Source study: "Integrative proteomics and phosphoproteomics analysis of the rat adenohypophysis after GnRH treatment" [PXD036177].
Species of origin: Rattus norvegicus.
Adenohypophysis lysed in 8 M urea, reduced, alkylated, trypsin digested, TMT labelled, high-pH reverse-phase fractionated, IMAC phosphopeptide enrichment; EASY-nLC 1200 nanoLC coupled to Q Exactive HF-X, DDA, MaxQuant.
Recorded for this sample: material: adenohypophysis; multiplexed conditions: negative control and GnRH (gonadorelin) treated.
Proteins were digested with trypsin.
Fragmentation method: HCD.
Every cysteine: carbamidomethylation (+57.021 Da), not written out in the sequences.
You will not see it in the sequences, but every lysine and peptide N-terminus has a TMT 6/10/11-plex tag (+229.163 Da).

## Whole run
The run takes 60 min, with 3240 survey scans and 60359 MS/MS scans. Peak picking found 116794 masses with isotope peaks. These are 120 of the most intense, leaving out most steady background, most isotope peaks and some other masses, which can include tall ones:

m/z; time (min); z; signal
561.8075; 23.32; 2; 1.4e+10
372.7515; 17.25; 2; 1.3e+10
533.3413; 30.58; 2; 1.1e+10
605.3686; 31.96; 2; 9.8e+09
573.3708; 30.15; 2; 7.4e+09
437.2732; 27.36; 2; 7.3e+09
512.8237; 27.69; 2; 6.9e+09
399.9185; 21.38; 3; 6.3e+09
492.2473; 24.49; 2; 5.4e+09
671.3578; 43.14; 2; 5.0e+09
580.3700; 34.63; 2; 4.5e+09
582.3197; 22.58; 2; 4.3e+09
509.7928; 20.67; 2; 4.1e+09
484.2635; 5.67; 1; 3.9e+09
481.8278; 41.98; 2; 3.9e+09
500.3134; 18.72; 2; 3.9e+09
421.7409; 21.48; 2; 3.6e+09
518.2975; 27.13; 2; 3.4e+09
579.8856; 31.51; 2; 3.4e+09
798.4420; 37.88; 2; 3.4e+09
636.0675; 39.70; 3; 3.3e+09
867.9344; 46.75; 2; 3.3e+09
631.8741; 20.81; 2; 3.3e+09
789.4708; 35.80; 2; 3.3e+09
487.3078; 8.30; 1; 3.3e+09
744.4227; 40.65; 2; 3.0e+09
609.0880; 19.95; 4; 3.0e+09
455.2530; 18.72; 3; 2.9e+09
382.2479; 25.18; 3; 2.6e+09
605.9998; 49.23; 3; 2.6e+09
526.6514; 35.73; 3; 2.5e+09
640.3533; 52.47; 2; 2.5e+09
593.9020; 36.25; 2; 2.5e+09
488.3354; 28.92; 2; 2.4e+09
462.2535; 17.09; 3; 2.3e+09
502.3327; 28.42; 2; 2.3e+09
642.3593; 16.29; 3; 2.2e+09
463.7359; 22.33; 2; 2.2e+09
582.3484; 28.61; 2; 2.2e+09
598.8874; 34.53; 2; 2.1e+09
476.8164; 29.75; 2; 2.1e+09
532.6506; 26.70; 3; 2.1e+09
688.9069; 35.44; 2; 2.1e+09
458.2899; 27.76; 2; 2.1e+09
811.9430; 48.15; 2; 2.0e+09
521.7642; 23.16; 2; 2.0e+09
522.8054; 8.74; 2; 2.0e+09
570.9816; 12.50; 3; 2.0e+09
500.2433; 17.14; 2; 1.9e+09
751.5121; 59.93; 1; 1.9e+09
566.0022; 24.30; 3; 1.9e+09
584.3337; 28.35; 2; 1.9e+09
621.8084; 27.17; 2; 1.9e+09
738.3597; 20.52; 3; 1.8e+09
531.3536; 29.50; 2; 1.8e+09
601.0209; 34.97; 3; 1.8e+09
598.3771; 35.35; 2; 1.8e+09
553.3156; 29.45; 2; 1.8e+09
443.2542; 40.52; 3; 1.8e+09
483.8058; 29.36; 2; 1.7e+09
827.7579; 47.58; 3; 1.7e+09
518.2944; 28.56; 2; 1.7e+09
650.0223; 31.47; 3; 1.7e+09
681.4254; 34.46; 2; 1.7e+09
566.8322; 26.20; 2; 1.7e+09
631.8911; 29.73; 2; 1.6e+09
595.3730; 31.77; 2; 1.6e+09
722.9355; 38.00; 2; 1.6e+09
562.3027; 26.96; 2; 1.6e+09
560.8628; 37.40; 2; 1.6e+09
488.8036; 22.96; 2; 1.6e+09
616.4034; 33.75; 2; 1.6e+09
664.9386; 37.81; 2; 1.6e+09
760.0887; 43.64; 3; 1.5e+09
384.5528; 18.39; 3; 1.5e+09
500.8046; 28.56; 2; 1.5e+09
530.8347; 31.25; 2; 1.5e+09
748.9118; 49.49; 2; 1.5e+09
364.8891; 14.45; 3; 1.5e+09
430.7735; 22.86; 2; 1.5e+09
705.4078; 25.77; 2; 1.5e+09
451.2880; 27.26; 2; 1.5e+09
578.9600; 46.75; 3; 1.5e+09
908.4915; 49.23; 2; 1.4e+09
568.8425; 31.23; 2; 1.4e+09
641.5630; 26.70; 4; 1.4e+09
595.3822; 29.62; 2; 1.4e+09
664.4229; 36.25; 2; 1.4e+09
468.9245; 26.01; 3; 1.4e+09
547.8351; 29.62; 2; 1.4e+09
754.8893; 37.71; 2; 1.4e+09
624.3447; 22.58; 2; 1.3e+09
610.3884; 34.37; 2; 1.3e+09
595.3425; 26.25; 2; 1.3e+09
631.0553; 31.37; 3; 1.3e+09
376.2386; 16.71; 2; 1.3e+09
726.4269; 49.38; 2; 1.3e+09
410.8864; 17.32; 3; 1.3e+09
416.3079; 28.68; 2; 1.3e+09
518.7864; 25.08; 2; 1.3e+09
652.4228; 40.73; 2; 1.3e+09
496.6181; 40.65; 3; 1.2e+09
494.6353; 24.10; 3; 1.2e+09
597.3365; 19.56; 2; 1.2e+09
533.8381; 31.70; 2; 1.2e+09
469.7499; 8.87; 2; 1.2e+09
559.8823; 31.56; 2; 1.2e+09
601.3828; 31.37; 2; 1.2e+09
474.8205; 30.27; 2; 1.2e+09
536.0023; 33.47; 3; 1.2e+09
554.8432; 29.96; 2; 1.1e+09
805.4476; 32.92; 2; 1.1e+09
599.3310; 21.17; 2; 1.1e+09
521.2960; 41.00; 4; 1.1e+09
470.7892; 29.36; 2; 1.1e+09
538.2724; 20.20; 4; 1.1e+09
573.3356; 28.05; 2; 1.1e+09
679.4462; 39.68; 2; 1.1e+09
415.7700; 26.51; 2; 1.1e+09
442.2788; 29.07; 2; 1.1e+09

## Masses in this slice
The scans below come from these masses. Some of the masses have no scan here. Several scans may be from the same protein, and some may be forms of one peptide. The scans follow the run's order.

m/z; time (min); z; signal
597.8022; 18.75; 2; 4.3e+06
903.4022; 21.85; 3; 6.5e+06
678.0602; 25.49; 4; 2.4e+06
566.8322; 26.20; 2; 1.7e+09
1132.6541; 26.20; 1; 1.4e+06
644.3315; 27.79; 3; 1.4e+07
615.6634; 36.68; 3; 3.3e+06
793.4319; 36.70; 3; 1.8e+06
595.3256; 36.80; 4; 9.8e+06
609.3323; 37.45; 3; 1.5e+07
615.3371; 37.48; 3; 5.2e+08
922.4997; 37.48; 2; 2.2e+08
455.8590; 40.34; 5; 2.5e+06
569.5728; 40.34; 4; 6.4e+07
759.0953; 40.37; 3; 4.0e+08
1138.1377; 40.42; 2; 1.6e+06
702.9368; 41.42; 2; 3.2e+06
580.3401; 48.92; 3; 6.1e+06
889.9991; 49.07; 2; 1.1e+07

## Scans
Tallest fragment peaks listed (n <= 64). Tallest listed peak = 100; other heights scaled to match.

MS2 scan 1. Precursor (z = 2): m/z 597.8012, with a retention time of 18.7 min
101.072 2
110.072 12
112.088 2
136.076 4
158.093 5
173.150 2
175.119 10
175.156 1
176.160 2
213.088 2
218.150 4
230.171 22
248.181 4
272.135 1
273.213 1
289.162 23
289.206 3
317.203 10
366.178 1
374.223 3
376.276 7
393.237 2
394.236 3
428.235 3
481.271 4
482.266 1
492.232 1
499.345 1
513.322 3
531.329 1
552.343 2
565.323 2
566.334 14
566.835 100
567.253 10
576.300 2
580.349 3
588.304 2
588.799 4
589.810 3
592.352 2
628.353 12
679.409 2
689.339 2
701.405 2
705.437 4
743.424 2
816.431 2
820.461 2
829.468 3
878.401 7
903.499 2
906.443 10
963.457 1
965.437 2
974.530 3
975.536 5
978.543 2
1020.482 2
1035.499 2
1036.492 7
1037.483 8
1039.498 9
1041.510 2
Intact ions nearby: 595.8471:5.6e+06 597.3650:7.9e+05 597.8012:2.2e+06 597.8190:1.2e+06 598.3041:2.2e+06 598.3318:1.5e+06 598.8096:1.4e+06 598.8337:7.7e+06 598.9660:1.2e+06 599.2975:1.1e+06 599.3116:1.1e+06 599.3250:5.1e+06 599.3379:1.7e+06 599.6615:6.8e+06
Top hit: SPVDYDGGR (confidence 0.98)
From: Protein disulfide-isomerase A6 (Pdia6, Q63081)
Explained peaks: 112.09 [imm R-NH3] | 136.08 [imm Y] | 158.09 [y1-NH3] | 175.12 [y1] | 230.17 [cleaved tag] | 272.14 [y3-NH3] | 289.16 [y3] | 289.21 [a1] | 317.20 [b1] | 513.32 [b3] | 567.25 [y5] | 588.80 [prec-H2O++] | 628.35 [b4] | 878.40 [y8] | 906.44 [b6] | 963.46 [b7] | 1020.48 [b8]

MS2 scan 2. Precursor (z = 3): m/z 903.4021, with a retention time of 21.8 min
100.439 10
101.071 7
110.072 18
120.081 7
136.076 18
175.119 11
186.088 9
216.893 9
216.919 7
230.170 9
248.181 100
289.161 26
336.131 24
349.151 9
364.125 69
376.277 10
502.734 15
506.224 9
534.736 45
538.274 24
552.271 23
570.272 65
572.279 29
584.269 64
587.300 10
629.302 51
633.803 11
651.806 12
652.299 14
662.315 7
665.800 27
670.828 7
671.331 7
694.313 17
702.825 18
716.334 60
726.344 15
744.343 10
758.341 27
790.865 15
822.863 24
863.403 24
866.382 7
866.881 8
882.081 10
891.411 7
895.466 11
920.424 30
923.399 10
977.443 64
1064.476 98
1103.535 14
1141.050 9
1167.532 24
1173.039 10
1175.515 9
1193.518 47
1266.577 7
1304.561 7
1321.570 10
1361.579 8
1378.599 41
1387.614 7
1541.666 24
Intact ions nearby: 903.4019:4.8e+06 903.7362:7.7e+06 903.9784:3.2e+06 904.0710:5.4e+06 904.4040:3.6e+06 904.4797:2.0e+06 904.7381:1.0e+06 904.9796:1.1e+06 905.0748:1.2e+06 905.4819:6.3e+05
Top hit: Q[-17.0265]DHPSSM[+15.9949]GVYGQESGGFSGPGENR (confidence 0.60); or Q[-17.0265]DHP[+15.9949]SSMGVYGQESGGFSGPGENR (confidence 0.10); or anything else (confidence 0.30)
Too few site-determining ions to place the modification firmly.
From: EWS RNA-binding protein 1 (Ewsr1, A0A140UHY3), if the peptide is right
Explained peaks, taking the likeliest candidate: 101.07 [imm Q] | 110.07 [imm H] | 120.08 [imm F] | 136.08 [imm Y] | 175.12 [y1] | 186.09 [GQ internal] | 230.17 [cleaved tag] | 289.16 [y2] | 349.15 [YGQ internal] | 506.22 [b7++] | 534.74 [b8++] | 572.28 [y5] | 584.27 [b9++] | 629.30 [y6] | 665.80 [b10++] | 694.31 [b11++] | 716.33 [y7] | 758.34 [b12++] | 822.86 [b13++] | 863.40 [y8] | 866.38 [b14++] | 866.88 [b14++ isotope] | 920.42 [y9] | 923.40 [b16++] | 977.44 [y10] | 1064.48 [y11] | 1103.54 [b9-CH4SO] | 1167.53 [b9] | 1175.52 [y12-H2O] | 1193.52 [y12] | 1304.56 [y13-NH3] | 1321.57 [y13] | 1361.58 [y14-NH3] | 1378.60 [y14] | 1387.61 [b11] | 1541.67 [y15]

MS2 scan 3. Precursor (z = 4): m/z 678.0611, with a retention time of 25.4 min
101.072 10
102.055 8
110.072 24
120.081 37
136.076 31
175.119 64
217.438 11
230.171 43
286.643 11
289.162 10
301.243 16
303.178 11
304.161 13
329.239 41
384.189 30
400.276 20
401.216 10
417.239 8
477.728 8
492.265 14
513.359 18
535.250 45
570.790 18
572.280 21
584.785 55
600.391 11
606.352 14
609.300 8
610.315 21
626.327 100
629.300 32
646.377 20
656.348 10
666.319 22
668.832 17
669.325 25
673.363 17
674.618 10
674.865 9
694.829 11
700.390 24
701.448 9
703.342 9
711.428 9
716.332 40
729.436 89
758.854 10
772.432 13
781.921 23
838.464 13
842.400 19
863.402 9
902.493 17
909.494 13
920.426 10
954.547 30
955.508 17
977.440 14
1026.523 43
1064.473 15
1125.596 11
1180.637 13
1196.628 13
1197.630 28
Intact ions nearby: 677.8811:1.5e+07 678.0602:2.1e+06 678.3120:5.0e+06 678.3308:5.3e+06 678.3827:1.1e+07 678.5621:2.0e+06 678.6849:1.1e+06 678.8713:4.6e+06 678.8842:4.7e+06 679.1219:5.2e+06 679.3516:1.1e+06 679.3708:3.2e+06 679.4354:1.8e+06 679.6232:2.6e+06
Top hit: QDHPSSMGVYGQESGGFSGPGENR (confidence 0.99)
From: EWS RNA-binding protein 1 (Ewsr1, A0A140UHY3)
Explained peaks: 101.07 [imm Q] | 102.06 [imm E] | 110.07 [imm H] | 120.08 [imm F] | 136.08 [imm Y] | 175.12 [y1] | 230.17 [cleaved tag] | 286.64 [y5++] | 289.16 [y2] | 535.25 [b8++] | 572.28 [y5] | 584.79 [b9++] | 610.32 [b3] | 629.30 [y6] | 666.32 [b10++] | 694.83 [b11++] | 716.33 [y7] | 758.85 [b12++] | 863.40 [y8] | 920.43 [y9] | 977.44 [y10] | 1064.47 [y11]
Probable second peptide in the scan: VALSEPQPER/2 at m/z 677.88, with 304.16 [y2] | 400.28 [b2] | 401.22 [y3] | 513.36 [b3] | 600.39 [b4] | 626.33 [y5] | 729.44 [b5] | 842.40 [y7] | 954.55 [b7] | 1026.52 [y9] | 1180.64 [b9]

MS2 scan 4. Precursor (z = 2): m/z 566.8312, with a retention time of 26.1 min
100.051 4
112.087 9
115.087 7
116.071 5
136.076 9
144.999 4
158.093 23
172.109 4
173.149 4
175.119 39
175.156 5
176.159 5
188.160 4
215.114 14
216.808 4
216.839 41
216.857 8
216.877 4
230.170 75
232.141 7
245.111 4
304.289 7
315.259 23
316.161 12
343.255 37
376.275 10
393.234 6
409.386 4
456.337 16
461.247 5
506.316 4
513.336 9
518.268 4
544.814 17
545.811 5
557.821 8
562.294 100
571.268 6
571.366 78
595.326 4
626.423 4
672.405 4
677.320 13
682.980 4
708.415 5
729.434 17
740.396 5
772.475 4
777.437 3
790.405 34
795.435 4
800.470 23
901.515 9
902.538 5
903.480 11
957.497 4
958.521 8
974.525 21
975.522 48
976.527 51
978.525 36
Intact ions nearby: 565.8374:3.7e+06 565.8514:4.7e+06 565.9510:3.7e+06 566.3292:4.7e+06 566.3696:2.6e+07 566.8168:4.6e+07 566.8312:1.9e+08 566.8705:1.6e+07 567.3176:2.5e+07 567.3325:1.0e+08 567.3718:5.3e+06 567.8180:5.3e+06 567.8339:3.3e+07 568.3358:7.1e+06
Top hit: ILDTGATGR (confidence 0.99)
From: Protein disulfide-isomerase A6 (Pdia6, Q63081)
Explained peaks: 112.09 [imm R-NH3] | 158.09 [y1-NH3] | 175.12 [y1] | 215.11 [y2-NH3] | 230.17 [cleaved tag] | 232.14 [y2] | 315.26 [a1] | 316.16 [y3-NH3] | 343.26 [b1] | 456.34 [b2] | 461.25 [y5] | 557.82 [prec-H2O++] | 562.29 [y6] | 571.37 [b3] | 672.41 [b4] | 677.32 [y7] | 729.43 [b5] | 772.48 [a6] | 790.41 [y8] | 800.47 [b6] | 901.52 [b7]

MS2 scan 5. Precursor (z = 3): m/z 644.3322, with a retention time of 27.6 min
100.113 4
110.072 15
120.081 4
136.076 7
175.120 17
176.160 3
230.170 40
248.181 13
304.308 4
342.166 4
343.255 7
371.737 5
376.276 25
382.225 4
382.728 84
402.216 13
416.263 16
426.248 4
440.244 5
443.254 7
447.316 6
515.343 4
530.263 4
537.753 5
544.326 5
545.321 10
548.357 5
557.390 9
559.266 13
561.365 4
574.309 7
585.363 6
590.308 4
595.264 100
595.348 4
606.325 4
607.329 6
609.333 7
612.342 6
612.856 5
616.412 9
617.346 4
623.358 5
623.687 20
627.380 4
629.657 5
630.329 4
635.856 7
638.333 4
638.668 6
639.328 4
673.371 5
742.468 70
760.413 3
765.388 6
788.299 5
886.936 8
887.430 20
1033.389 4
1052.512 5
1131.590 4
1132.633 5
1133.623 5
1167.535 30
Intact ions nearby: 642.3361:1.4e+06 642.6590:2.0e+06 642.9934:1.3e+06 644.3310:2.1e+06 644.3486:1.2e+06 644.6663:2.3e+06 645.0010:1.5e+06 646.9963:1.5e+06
Top hit: GDATVSYEDPPTAK and a sodium ion in place of a proton (+21.982 Da), position not fixed by the fragments (confidence 0.90)
From: EWS RNA-binding protein 1 (Ewsr1, A0A140UHY3)
Explained peaks: 136.08 [imm Y] | 230.17 [cleaved tag] | 371.74 [y5++] | 376.28 [y1] | 402.22 [b2] | 440.24 [y6++] | 447.32 [y2] | 548.36 [y3] | 574.31 [b4] | 638.33 [prec-H2O+++] | 638.67 [prec-H2O+++ isotope] | 673.37 [b5] | 742.47 [y5] | 760.41 [b6] | 765.39 [y12++] | 1052.51 [b8]

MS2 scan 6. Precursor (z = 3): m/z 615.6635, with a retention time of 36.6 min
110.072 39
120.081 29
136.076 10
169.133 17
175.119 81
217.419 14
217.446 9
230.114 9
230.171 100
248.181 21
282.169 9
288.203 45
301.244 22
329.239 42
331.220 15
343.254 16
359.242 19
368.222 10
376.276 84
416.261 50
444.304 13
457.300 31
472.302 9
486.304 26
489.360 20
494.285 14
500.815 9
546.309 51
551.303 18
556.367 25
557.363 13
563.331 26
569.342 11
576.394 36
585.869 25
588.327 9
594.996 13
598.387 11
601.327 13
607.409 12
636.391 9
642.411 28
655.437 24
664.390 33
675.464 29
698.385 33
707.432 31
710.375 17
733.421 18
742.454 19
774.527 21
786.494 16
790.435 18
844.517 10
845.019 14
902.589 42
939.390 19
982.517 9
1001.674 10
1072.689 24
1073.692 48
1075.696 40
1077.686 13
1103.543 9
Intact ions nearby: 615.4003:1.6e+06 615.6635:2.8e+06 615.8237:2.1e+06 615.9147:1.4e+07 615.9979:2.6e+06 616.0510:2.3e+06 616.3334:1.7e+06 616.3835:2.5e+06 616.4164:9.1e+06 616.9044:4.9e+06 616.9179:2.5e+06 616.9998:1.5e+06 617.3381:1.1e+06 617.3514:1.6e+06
Top hit: GSTAPVGGGSFPN[+0.9840]ITPR (confidence 0.75); or anything else (confidence 0.25)
From: Protein disulfide-isomerase A6 (Pdia6, Q63081), if the peptide is right
Explained peaks: 120.08 [imm F] | 175.12 [y1] | 230.17 [cleaved tag] | 486.30 [y4] | 546.31 [b4] | 601.33 [y5] | 698.39 [y6] | 982.52 [b10-H2O] | 1103.54 [y11]

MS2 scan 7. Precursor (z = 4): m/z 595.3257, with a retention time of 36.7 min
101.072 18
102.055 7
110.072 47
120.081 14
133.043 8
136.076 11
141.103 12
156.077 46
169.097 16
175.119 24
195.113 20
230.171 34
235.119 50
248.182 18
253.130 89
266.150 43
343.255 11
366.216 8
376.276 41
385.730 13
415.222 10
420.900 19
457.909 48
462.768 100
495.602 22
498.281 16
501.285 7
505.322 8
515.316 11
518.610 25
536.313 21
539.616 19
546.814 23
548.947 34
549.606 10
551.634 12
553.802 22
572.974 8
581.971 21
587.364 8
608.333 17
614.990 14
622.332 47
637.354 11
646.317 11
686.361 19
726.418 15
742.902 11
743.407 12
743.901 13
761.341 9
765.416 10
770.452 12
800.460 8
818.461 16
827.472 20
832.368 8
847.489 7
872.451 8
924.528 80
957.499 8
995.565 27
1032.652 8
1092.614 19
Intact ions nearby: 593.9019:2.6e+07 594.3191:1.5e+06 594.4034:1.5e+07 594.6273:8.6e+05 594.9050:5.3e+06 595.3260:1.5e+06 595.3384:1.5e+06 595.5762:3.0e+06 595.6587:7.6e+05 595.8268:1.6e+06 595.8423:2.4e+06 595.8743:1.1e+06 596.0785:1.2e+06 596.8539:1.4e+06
Top hit: KTCEEHQLCVVAVLPH (confidence 0.99)
From: Protein disulfide-isomerase A6 (Pdia6, Q63081)
Explained peaks: 101.07 [imm Q] | 102.06 [imm E] | 110.07 [imm H] | 133.04 [imm C(cam)] | 156.08 [y1] | 230.17 [cleaved tag] | 235.12 [y2-H2O] | 253.13 [y2] | 366.22 [y3] | 415.22 [b6+++] | 457.91 [b7+++] | 495.60 [b8+++] | 548.95 [b9+++] | 553.80 [b5++] | 581.97 [b10+++] | 614.99 [b11+++] | 622.33 [b6++] | 686.36 [b7++] | 742.90 [b8++] | 743.41 [b8++ isotope] | 872.45 [b10++] | 957.50 [b12++]

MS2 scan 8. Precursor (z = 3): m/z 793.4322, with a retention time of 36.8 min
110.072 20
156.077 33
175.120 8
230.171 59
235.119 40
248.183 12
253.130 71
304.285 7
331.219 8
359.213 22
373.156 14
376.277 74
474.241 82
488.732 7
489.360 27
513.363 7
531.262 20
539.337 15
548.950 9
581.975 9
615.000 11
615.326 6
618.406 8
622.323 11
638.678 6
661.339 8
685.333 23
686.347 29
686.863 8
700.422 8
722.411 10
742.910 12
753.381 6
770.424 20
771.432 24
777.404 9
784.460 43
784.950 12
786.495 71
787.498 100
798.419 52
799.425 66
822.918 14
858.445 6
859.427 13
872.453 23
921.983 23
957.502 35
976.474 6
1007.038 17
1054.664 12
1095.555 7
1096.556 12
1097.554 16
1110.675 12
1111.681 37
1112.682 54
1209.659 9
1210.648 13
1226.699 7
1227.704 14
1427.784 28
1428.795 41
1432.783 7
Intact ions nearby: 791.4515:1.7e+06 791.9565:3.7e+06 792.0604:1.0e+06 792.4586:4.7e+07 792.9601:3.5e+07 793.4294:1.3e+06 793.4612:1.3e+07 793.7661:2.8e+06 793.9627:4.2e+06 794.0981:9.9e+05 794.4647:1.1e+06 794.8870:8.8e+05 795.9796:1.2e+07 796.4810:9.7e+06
Same neutral mass as scan 7, in a different charge state and at about the same time. Shared peaks include that scan's b6++, b8++, b10++, b12++, y1 and y2.
Top hit: KTCEEHQLCVVAVLPH (confidence 0.99)
From: Protein disulfide-isomerase A6 (Pdia6, Q63081)
Explained peaks: 110.07 [imm H] | 156.08 [y1] | 230.17 [cleaved tag] | 235.12 [y2-H2O] | 253.13 [y2] | 622.32 [b6++] | 742.91 [b8++] | 822.92 [b9++] | 872.45 [b10++] | 921.98 [b11++] | 957.50 [b12++] | 1007.04 [b13++]

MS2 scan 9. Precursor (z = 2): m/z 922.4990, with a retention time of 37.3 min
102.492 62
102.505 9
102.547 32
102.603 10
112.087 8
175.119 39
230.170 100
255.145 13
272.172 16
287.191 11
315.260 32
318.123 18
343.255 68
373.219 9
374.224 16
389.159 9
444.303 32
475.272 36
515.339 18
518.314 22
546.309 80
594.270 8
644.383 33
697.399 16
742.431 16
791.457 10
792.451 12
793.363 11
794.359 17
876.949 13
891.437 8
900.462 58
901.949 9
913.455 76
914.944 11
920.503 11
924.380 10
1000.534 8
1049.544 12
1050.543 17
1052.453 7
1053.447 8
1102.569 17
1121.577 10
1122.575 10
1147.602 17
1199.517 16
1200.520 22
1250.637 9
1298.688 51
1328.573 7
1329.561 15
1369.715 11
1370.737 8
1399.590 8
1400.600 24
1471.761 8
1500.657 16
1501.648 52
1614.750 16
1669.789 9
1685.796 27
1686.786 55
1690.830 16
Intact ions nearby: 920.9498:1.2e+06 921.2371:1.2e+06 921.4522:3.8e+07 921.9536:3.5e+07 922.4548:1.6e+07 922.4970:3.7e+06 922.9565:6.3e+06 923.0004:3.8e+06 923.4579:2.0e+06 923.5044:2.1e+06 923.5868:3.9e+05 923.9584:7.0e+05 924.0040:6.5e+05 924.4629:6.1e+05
Top hit: GSTAPVGGGSFPNITPR (confidence 0.99)
From: Protein disulfide-isomerase A6 (Pdia6, Q63081)
Explained peaks: 112.09 [imm R-NH3] | 175.12 [y1] | 230.17 [cleaved tag] | 255.15 [y2-NH3] | 272.17 [y2] | 287.19 [b1] | 373.22 [y3] | 374.22 [b2] | 475.27 [b3] | 518.31 [a4] | 546.31 [b4] | 697.40 [y6] | 742.43 [b6] | 1000.53 [b10] | 1102.57 [y11] | 1147.60 [b11] | 1298.69 [y13] | 1369.72 [y14]
Probable second peptide in the scan: LTAEFEEAQSTACR/2 at m/z 921.45, with 444.30 [b2] | 515.34 [b3] | 594.27 [y5] | 644.38 [b4] | 791.46 [b5] | 793.36 [y7] | 1049.54 [b7]

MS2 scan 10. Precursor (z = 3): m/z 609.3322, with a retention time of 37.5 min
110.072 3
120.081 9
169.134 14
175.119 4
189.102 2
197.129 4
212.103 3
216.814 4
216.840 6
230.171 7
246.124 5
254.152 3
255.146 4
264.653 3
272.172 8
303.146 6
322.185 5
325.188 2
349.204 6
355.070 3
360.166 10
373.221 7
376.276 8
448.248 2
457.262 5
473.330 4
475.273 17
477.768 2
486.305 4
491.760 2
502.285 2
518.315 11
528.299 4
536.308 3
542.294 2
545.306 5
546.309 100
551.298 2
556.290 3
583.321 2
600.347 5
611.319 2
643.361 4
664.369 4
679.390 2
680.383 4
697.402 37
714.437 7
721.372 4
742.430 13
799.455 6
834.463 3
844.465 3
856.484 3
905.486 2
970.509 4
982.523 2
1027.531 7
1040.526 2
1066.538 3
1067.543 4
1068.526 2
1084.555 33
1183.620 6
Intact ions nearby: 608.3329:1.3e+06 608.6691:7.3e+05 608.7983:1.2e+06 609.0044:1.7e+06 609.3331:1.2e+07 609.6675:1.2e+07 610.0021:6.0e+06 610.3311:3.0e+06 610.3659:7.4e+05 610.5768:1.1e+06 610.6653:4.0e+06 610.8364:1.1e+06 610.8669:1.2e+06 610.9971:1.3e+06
Compared with scan 9, the neutral mass is about 18.01 Da lighter. Recurring here: scan 9's b3, b4, b6, y1, y2, y3 and y6. Moved by the same mass: scan 9's b10 to 982.52, y11 to 1084.56.
Top hit: GSTAPVGGGS[-18.0106]FPNITPR (confidence 0.80); or anything else (confidence 0.20)
From: Protein disulfide-isomerase A6 (Pdia6, Q63081), if the peptide is right
Explained peaks: 120.08 [imm F] | 169.13 [PV-CO internal] | 175.12 [y1] | 197.13 [PV internal] | 212.10 [PN internal] | 230.17 [cleaved tag] | 254.15 [PVG internal] | 255.15 [y2-NH3] | 272.17 [y2] | 325.19 [PNI internal] | 349.20 [y6++] | 373.22 [y3] | 448.25 [y8-H2O++] | 457.26 [b3-H2O] | 475.27 [b3] | 486.31 [y4] | 518.32 [a4] | 528.30 [b4-H2O] | 546.31 [b4] | 583.32 [y5-NH3] | 600.35 [y5] | 643.36 [b5] | 679.39 [y6-H2O] | 680.38 [y6-NH3] | 697.40 [y6] | 714.44 [a6] | 742.43 [b6] | 799.46 [b7] | 844.47 [y7] | 856.48 [b8] | 970.51 [y9] | 982.52 [b10] | 1027.53 [y10] | 1066.54 [y11-H2O] | 1084.56 [y11] | 1183.62 [y12]

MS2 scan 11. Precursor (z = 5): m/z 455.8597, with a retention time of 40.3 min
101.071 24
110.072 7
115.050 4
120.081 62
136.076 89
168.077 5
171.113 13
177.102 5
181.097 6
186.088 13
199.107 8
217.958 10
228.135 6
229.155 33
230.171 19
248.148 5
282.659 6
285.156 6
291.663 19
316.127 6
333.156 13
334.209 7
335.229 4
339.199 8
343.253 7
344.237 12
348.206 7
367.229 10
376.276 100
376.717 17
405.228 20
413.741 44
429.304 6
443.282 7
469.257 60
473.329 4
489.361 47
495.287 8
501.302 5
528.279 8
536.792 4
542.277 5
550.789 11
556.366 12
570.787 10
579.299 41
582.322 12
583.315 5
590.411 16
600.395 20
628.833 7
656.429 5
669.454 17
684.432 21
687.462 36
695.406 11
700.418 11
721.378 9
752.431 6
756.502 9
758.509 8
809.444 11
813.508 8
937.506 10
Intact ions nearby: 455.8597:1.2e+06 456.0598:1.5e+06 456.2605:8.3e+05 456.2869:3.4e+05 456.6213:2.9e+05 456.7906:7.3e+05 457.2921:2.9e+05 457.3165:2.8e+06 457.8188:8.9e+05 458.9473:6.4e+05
Top hit: HQSLGGQYGVQGFPTIK (confidence 0.99)
From: Protein disulfide-isomerase A6 (Pdia6, Q63081)
Explained peaks: 101.07 [imm Q] | 110.07 [imm H] | 115.05 [GG internal] | 120.08 [imm F] | 136.08 [imm Y] | 171.11 [LG internal] | 181.10 [PT-H2O internal] | 186.09 [GQ internal] | 199.11 [PT internal] | 228.14 [VQ internal] | 230.17 [cleaved tag] | 248.15 [b2++] | 282.66 [b3-H2O++] | 285.16 [GVQ internal] | 291.66 [b3++] | 333.16 [QGF internal] | 335.23 [y4-H2O++] | 339.20 [b4-H2O++] | 344.24 [y4++] | 348.21 [b4++] | 367.23 [b1] | 376.28 [y1] | 376.72 [b5++] | 405.23 [b6++] | 469.26 [b7++] | 489.36 [y2] | 495.29 [b2] | 501.30 [y7-H2O++] | 542.28 [b8-NH3++] | 550.79 [b8++] | 570.79 [b9-NH3++] | 579.30 [b9++] | 582.32 [b3] | 590.41 [y3] | 628.83 [b10++] | 669.45 [y4-H2O] | 687.46 [y4] | 695.41 [b4] | 721.38 [b12++] | 752.43 [b5] | 809.44 [b6] | 937.51 [b7]

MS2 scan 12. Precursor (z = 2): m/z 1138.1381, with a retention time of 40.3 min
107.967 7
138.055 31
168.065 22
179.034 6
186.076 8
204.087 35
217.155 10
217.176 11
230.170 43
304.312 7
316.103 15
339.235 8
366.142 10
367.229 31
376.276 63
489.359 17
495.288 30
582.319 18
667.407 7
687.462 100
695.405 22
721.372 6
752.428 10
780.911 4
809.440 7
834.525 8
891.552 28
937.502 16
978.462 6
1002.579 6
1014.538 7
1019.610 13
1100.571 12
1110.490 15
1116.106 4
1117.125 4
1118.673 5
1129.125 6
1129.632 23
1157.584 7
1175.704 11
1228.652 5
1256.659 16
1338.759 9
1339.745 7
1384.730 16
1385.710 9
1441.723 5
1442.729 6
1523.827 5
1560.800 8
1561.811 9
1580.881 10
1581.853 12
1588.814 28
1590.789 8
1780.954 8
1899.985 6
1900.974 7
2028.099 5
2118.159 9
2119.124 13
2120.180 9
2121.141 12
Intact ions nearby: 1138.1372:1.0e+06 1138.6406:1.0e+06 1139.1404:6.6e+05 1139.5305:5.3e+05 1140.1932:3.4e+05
The same neutral mass as scan 11, in a different charge state and at about the same time. Shared peaks include scan 11's b4, b5, b6, b7, b12++, y1, y2 and y4.
Top hit: HQSLGGQYGVQGFPTIK (confidence 0.99)
From: Protein disulfide-isomerase A6 (Pdia6, Q63081)
Explained peaks: 230.17 [cleaved tag] | 339.24 [a1] | 367.23 [b1] | 376.28 [y1] | 489.36 [y2] | 495.29 [b2] | 582.32 [b3] | 667.41 [a4] | 687.46 [y4] | 695.41 [b4] | 721.37 [b12++] | 752.43 [b5] | 809.44 [b6] | 834.53 [y5] | 891.55 [y6] | 937.50 [b7] | 1002.58 [y7-NH3] | 1019.61 [y7] | 1100.57 [b8] | 1118.67 [y8] | 1129.13 [prec-H2O++] | 1129.63 [prec-NH3++] | 1157.58 [b9] | 1175.70 [y9] | 1256.66 [b10] | 1338.76 [y10] | 1384.73 [b11] | 1441.72 [b12] | 1442.73 [b12 isotope] | 1523.83 [y12] | 1580.88 [y13] | 1588.81 [b13] | 1780.95 [y15] | 1899.99 [b16] | 1900.97 [b16 isotope]

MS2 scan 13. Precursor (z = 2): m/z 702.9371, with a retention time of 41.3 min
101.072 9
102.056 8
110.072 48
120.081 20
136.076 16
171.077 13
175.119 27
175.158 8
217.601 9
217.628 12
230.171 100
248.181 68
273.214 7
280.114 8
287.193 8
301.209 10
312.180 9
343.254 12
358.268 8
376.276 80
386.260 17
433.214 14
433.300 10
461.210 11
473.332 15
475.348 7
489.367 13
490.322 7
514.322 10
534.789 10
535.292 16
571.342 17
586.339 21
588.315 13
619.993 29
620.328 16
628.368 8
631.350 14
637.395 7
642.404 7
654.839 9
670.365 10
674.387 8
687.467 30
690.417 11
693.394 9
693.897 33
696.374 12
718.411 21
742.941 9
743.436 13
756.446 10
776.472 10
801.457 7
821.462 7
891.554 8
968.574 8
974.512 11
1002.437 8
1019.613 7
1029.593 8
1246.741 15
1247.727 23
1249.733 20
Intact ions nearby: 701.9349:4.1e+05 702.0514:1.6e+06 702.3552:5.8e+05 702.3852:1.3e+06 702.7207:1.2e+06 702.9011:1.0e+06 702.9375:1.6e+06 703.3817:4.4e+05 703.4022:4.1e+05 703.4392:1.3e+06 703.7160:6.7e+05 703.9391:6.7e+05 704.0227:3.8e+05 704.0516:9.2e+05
Against scan 12, the neutral mass is about 870.40 Da lighter. Shared peaks include scan 12's y1, y2, y4, y6 and y7. Moved by the same mass: that scan's b10 to 386.26 (b2 here), b11 to 514.32 (b3 here), b13 to 718.41 (b5 here), b16 to 1029.59 (b8 here).
Top hit: GVQGFPTIK (confidence 0.99)
From: Protein disulfide-isomerase A6 (Pdia6, Q63081)
Explained peaks: 101.07 [imm Q] | 120.08 [imm F] | 230.17 [cleaved tag] | 287.19 [b1] | 358.27 [a2] | 376.28 [y1] | 386.26 [b2] | 489.37 [y2] | 514.32 [b3] | 571.34 [b4] | 687.47 [y4] | 690.42 [a5] | 718.41 [b5] | 891.55 [y6] | 1019.61 [y7] | 1029.59 [b8]

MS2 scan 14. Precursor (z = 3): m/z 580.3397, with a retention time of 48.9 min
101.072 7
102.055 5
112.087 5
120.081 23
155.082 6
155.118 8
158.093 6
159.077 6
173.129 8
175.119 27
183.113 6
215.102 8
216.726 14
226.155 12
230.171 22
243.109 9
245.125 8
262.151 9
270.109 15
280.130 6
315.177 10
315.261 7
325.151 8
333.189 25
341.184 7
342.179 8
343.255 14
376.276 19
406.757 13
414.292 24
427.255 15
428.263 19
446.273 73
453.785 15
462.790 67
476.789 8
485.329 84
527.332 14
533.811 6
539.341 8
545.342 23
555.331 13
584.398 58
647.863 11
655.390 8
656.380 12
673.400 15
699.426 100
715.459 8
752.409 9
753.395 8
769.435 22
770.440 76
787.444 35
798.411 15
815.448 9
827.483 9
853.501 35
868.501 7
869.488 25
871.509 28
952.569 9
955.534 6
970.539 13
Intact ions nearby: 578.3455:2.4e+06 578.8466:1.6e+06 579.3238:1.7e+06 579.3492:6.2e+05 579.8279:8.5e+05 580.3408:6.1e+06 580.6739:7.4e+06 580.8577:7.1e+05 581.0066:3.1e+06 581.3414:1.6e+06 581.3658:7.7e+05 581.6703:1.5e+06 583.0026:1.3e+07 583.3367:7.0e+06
Top hit: LAAVDAT[-18.0106]VNQVLASR (confidence 0.65); or anything else (confidence 0.35)
From: Protein disulfide-isomerase A6 (Pdia6, Q63081), if the peptide is right
Explained peaks: 101.07 [imm Q] | 112.09 [imm R-NH3] | 155.08 [AT[-18.0106] internal] | 155.12 [T[-18.0106]V-CO internal] | 158.09 [y1-NH3] | 159.08 [AS internal] | 175.12 [y1] | 183.11 [T[-18.0106]V internal] | 215.10 [VD internal] | 230.17 [cleaved tag] | 243.11 [NQ internal] | 245.13 [y2-NH3] | 262.15 [y2] | 270.11 [DAT[-18.0106] internal] | 315.18 [y3-H2O] | 315.26 [a1] | 333.19 [y3] | 342.18 [VNQ internal] | 343.26 [b1] | 414.29 [b2] | 428.26 [y4-H2O] | 446.27 [y4] | 485.33 [b3] | 527.33 [y5-H2O] | 545.34 [y5] | 584.40 [b4] | 655.39 [y6-H2O] | 656.38 [y6-NH3] | 673.40 [y6] | 699.43 [b5] | 769.44 [y7-H2O] | 787.44 [y7] | 853.50 [b7] | 868.50 [y8-H2O] | 869.49 [y8-NH3] | 952.57 [b8]

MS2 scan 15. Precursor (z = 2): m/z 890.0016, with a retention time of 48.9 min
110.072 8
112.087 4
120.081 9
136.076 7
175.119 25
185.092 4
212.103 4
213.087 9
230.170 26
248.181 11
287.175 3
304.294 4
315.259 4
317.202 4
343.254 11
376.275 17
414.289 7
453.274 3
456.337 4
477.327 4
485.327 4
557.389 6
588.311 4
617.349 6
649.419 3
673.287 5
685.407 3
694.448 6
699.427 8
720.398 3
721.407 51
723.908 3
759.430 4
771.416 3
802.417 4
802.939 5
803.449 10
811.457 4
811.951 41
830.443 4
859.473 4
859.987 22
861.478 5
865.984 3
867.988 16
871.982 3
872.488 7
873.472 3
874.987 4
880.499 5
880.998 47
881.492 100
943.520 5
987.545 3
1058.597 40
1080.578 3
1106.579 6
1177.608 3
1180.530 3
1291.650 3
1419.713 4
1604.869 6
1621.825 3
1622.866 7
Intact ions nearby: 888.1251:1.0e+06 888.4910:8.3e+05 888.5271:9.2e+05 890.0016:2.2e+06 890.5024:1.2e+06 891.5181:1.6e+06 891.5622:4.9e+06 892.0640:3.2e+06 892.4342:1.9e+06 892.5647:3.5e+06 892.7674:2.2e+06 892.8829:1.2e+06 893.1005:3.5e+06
Top hit: LAAVDATVNQVLASR, carrying a sodium ion in place of a proton (+21.982 Da) at an undetermined site (confidence 0.40); or anything else (confidence 0.60)
From: Protein disulfide-isomerase A6 (Pdia6, Q63081), if the peptide is right
Explained peaks: 112.09 [imm R-NH3] | 175.12 [y1] | 230.17 [cleaved tag] | 315.26 [a1] | 343.25 [b1] | 414.29 [b2] | 485.33 [b3] | 721.41 [b5] | 881.00 [prec-H2O++] | 881.49 [prec-NH3++] | 987.55 [y9] | 1058.60 [y10] | 1177.61 [y11-H2O] | 1419.71 [y14-NH3] | 1604.87 [b14]

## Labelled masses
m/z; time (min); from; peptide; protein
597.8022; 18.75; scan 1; SPVDYDGGR; Pdia6
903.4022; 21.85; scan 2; Q[-17.0265]DHPSSM[+15.9949]GVYGQESGGFSGPGENR (uncertain); Ewsr1, if the peptide is right
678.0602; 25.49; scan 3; QDHPSSMGVYGQESGGFSGPGENR; Ewsr1
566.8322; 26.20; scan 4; ILDTGATGR; Pdia6
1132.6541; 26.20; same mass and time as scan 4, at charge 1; ILDTGATGR; Pdia6
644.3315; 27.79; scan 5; GDATVSYEDPPTAK with a sodium ion in place of a proton (+21.982 Da) (unlocalised); Ewsr1
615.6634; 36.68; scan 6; GSTAPVGGGSFPN[+0.9840]ITPR (uncertain); Pdia6, if the peptide is right
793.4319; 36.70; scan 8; KTCEEHQLCVVAVLPH; Pdia6
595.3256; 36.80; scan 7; KTCEEHQLCVVAVLPH; Pdia6
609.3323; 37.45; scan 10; GSTAPVGGGS[-18.0106]FPNITPR (uncertain); Pdia6, if the peptide is right
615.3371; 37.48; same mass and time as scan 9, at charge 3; GSTAPVGGGSFPNITPR; Pdia6
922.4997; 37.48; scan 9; GSTAPVGGGSFPNITPR; Pdia6
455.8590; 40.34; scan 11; HQSLGGQYGVQGFPTIK; Pdia6
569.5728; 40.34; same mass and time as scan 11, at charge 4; HQSLGGQYGVQGFPTIK; Pdia6
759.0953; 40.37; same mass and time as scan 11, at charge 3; HQSLGGQYGVQGFPTIK; Pdia6
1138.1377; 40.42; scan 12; HQSLGGQYGVQGFPTIK; Pdia6
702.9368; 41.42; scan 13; GVQGFPTIK; Pdia6
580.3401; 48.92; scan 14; LAAVDAT[-18.0106]VNQVLASR (uncertain); Pdia6, if the peptide is right
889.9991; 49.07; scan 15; LAAVDATVNQVLASR + a sodium ion in place of a proton (+21.982 Da) (site open) (only a guess); Pdia6, if the peptide is right

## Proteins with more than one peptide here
- Scans 1, 4, 7, 8, 9, 11, 12 and 13: 6 peptides of Protein disulfide-isomerase A6 (Pdia6, Q63081). These scans cover residues 86-102, 248-256, 289-313 and 393-409 of its 440 residues. Scans 6, 10, 14 and 15 may belong here too.
- Scans 3 and 5: 2 peptides of EWS RNA-binding protein 1 (Ewsr1, A0A140UHY3). These scans cover residues 275-298 and 417-430 of its 662 residues. Scan 2 may belong here too.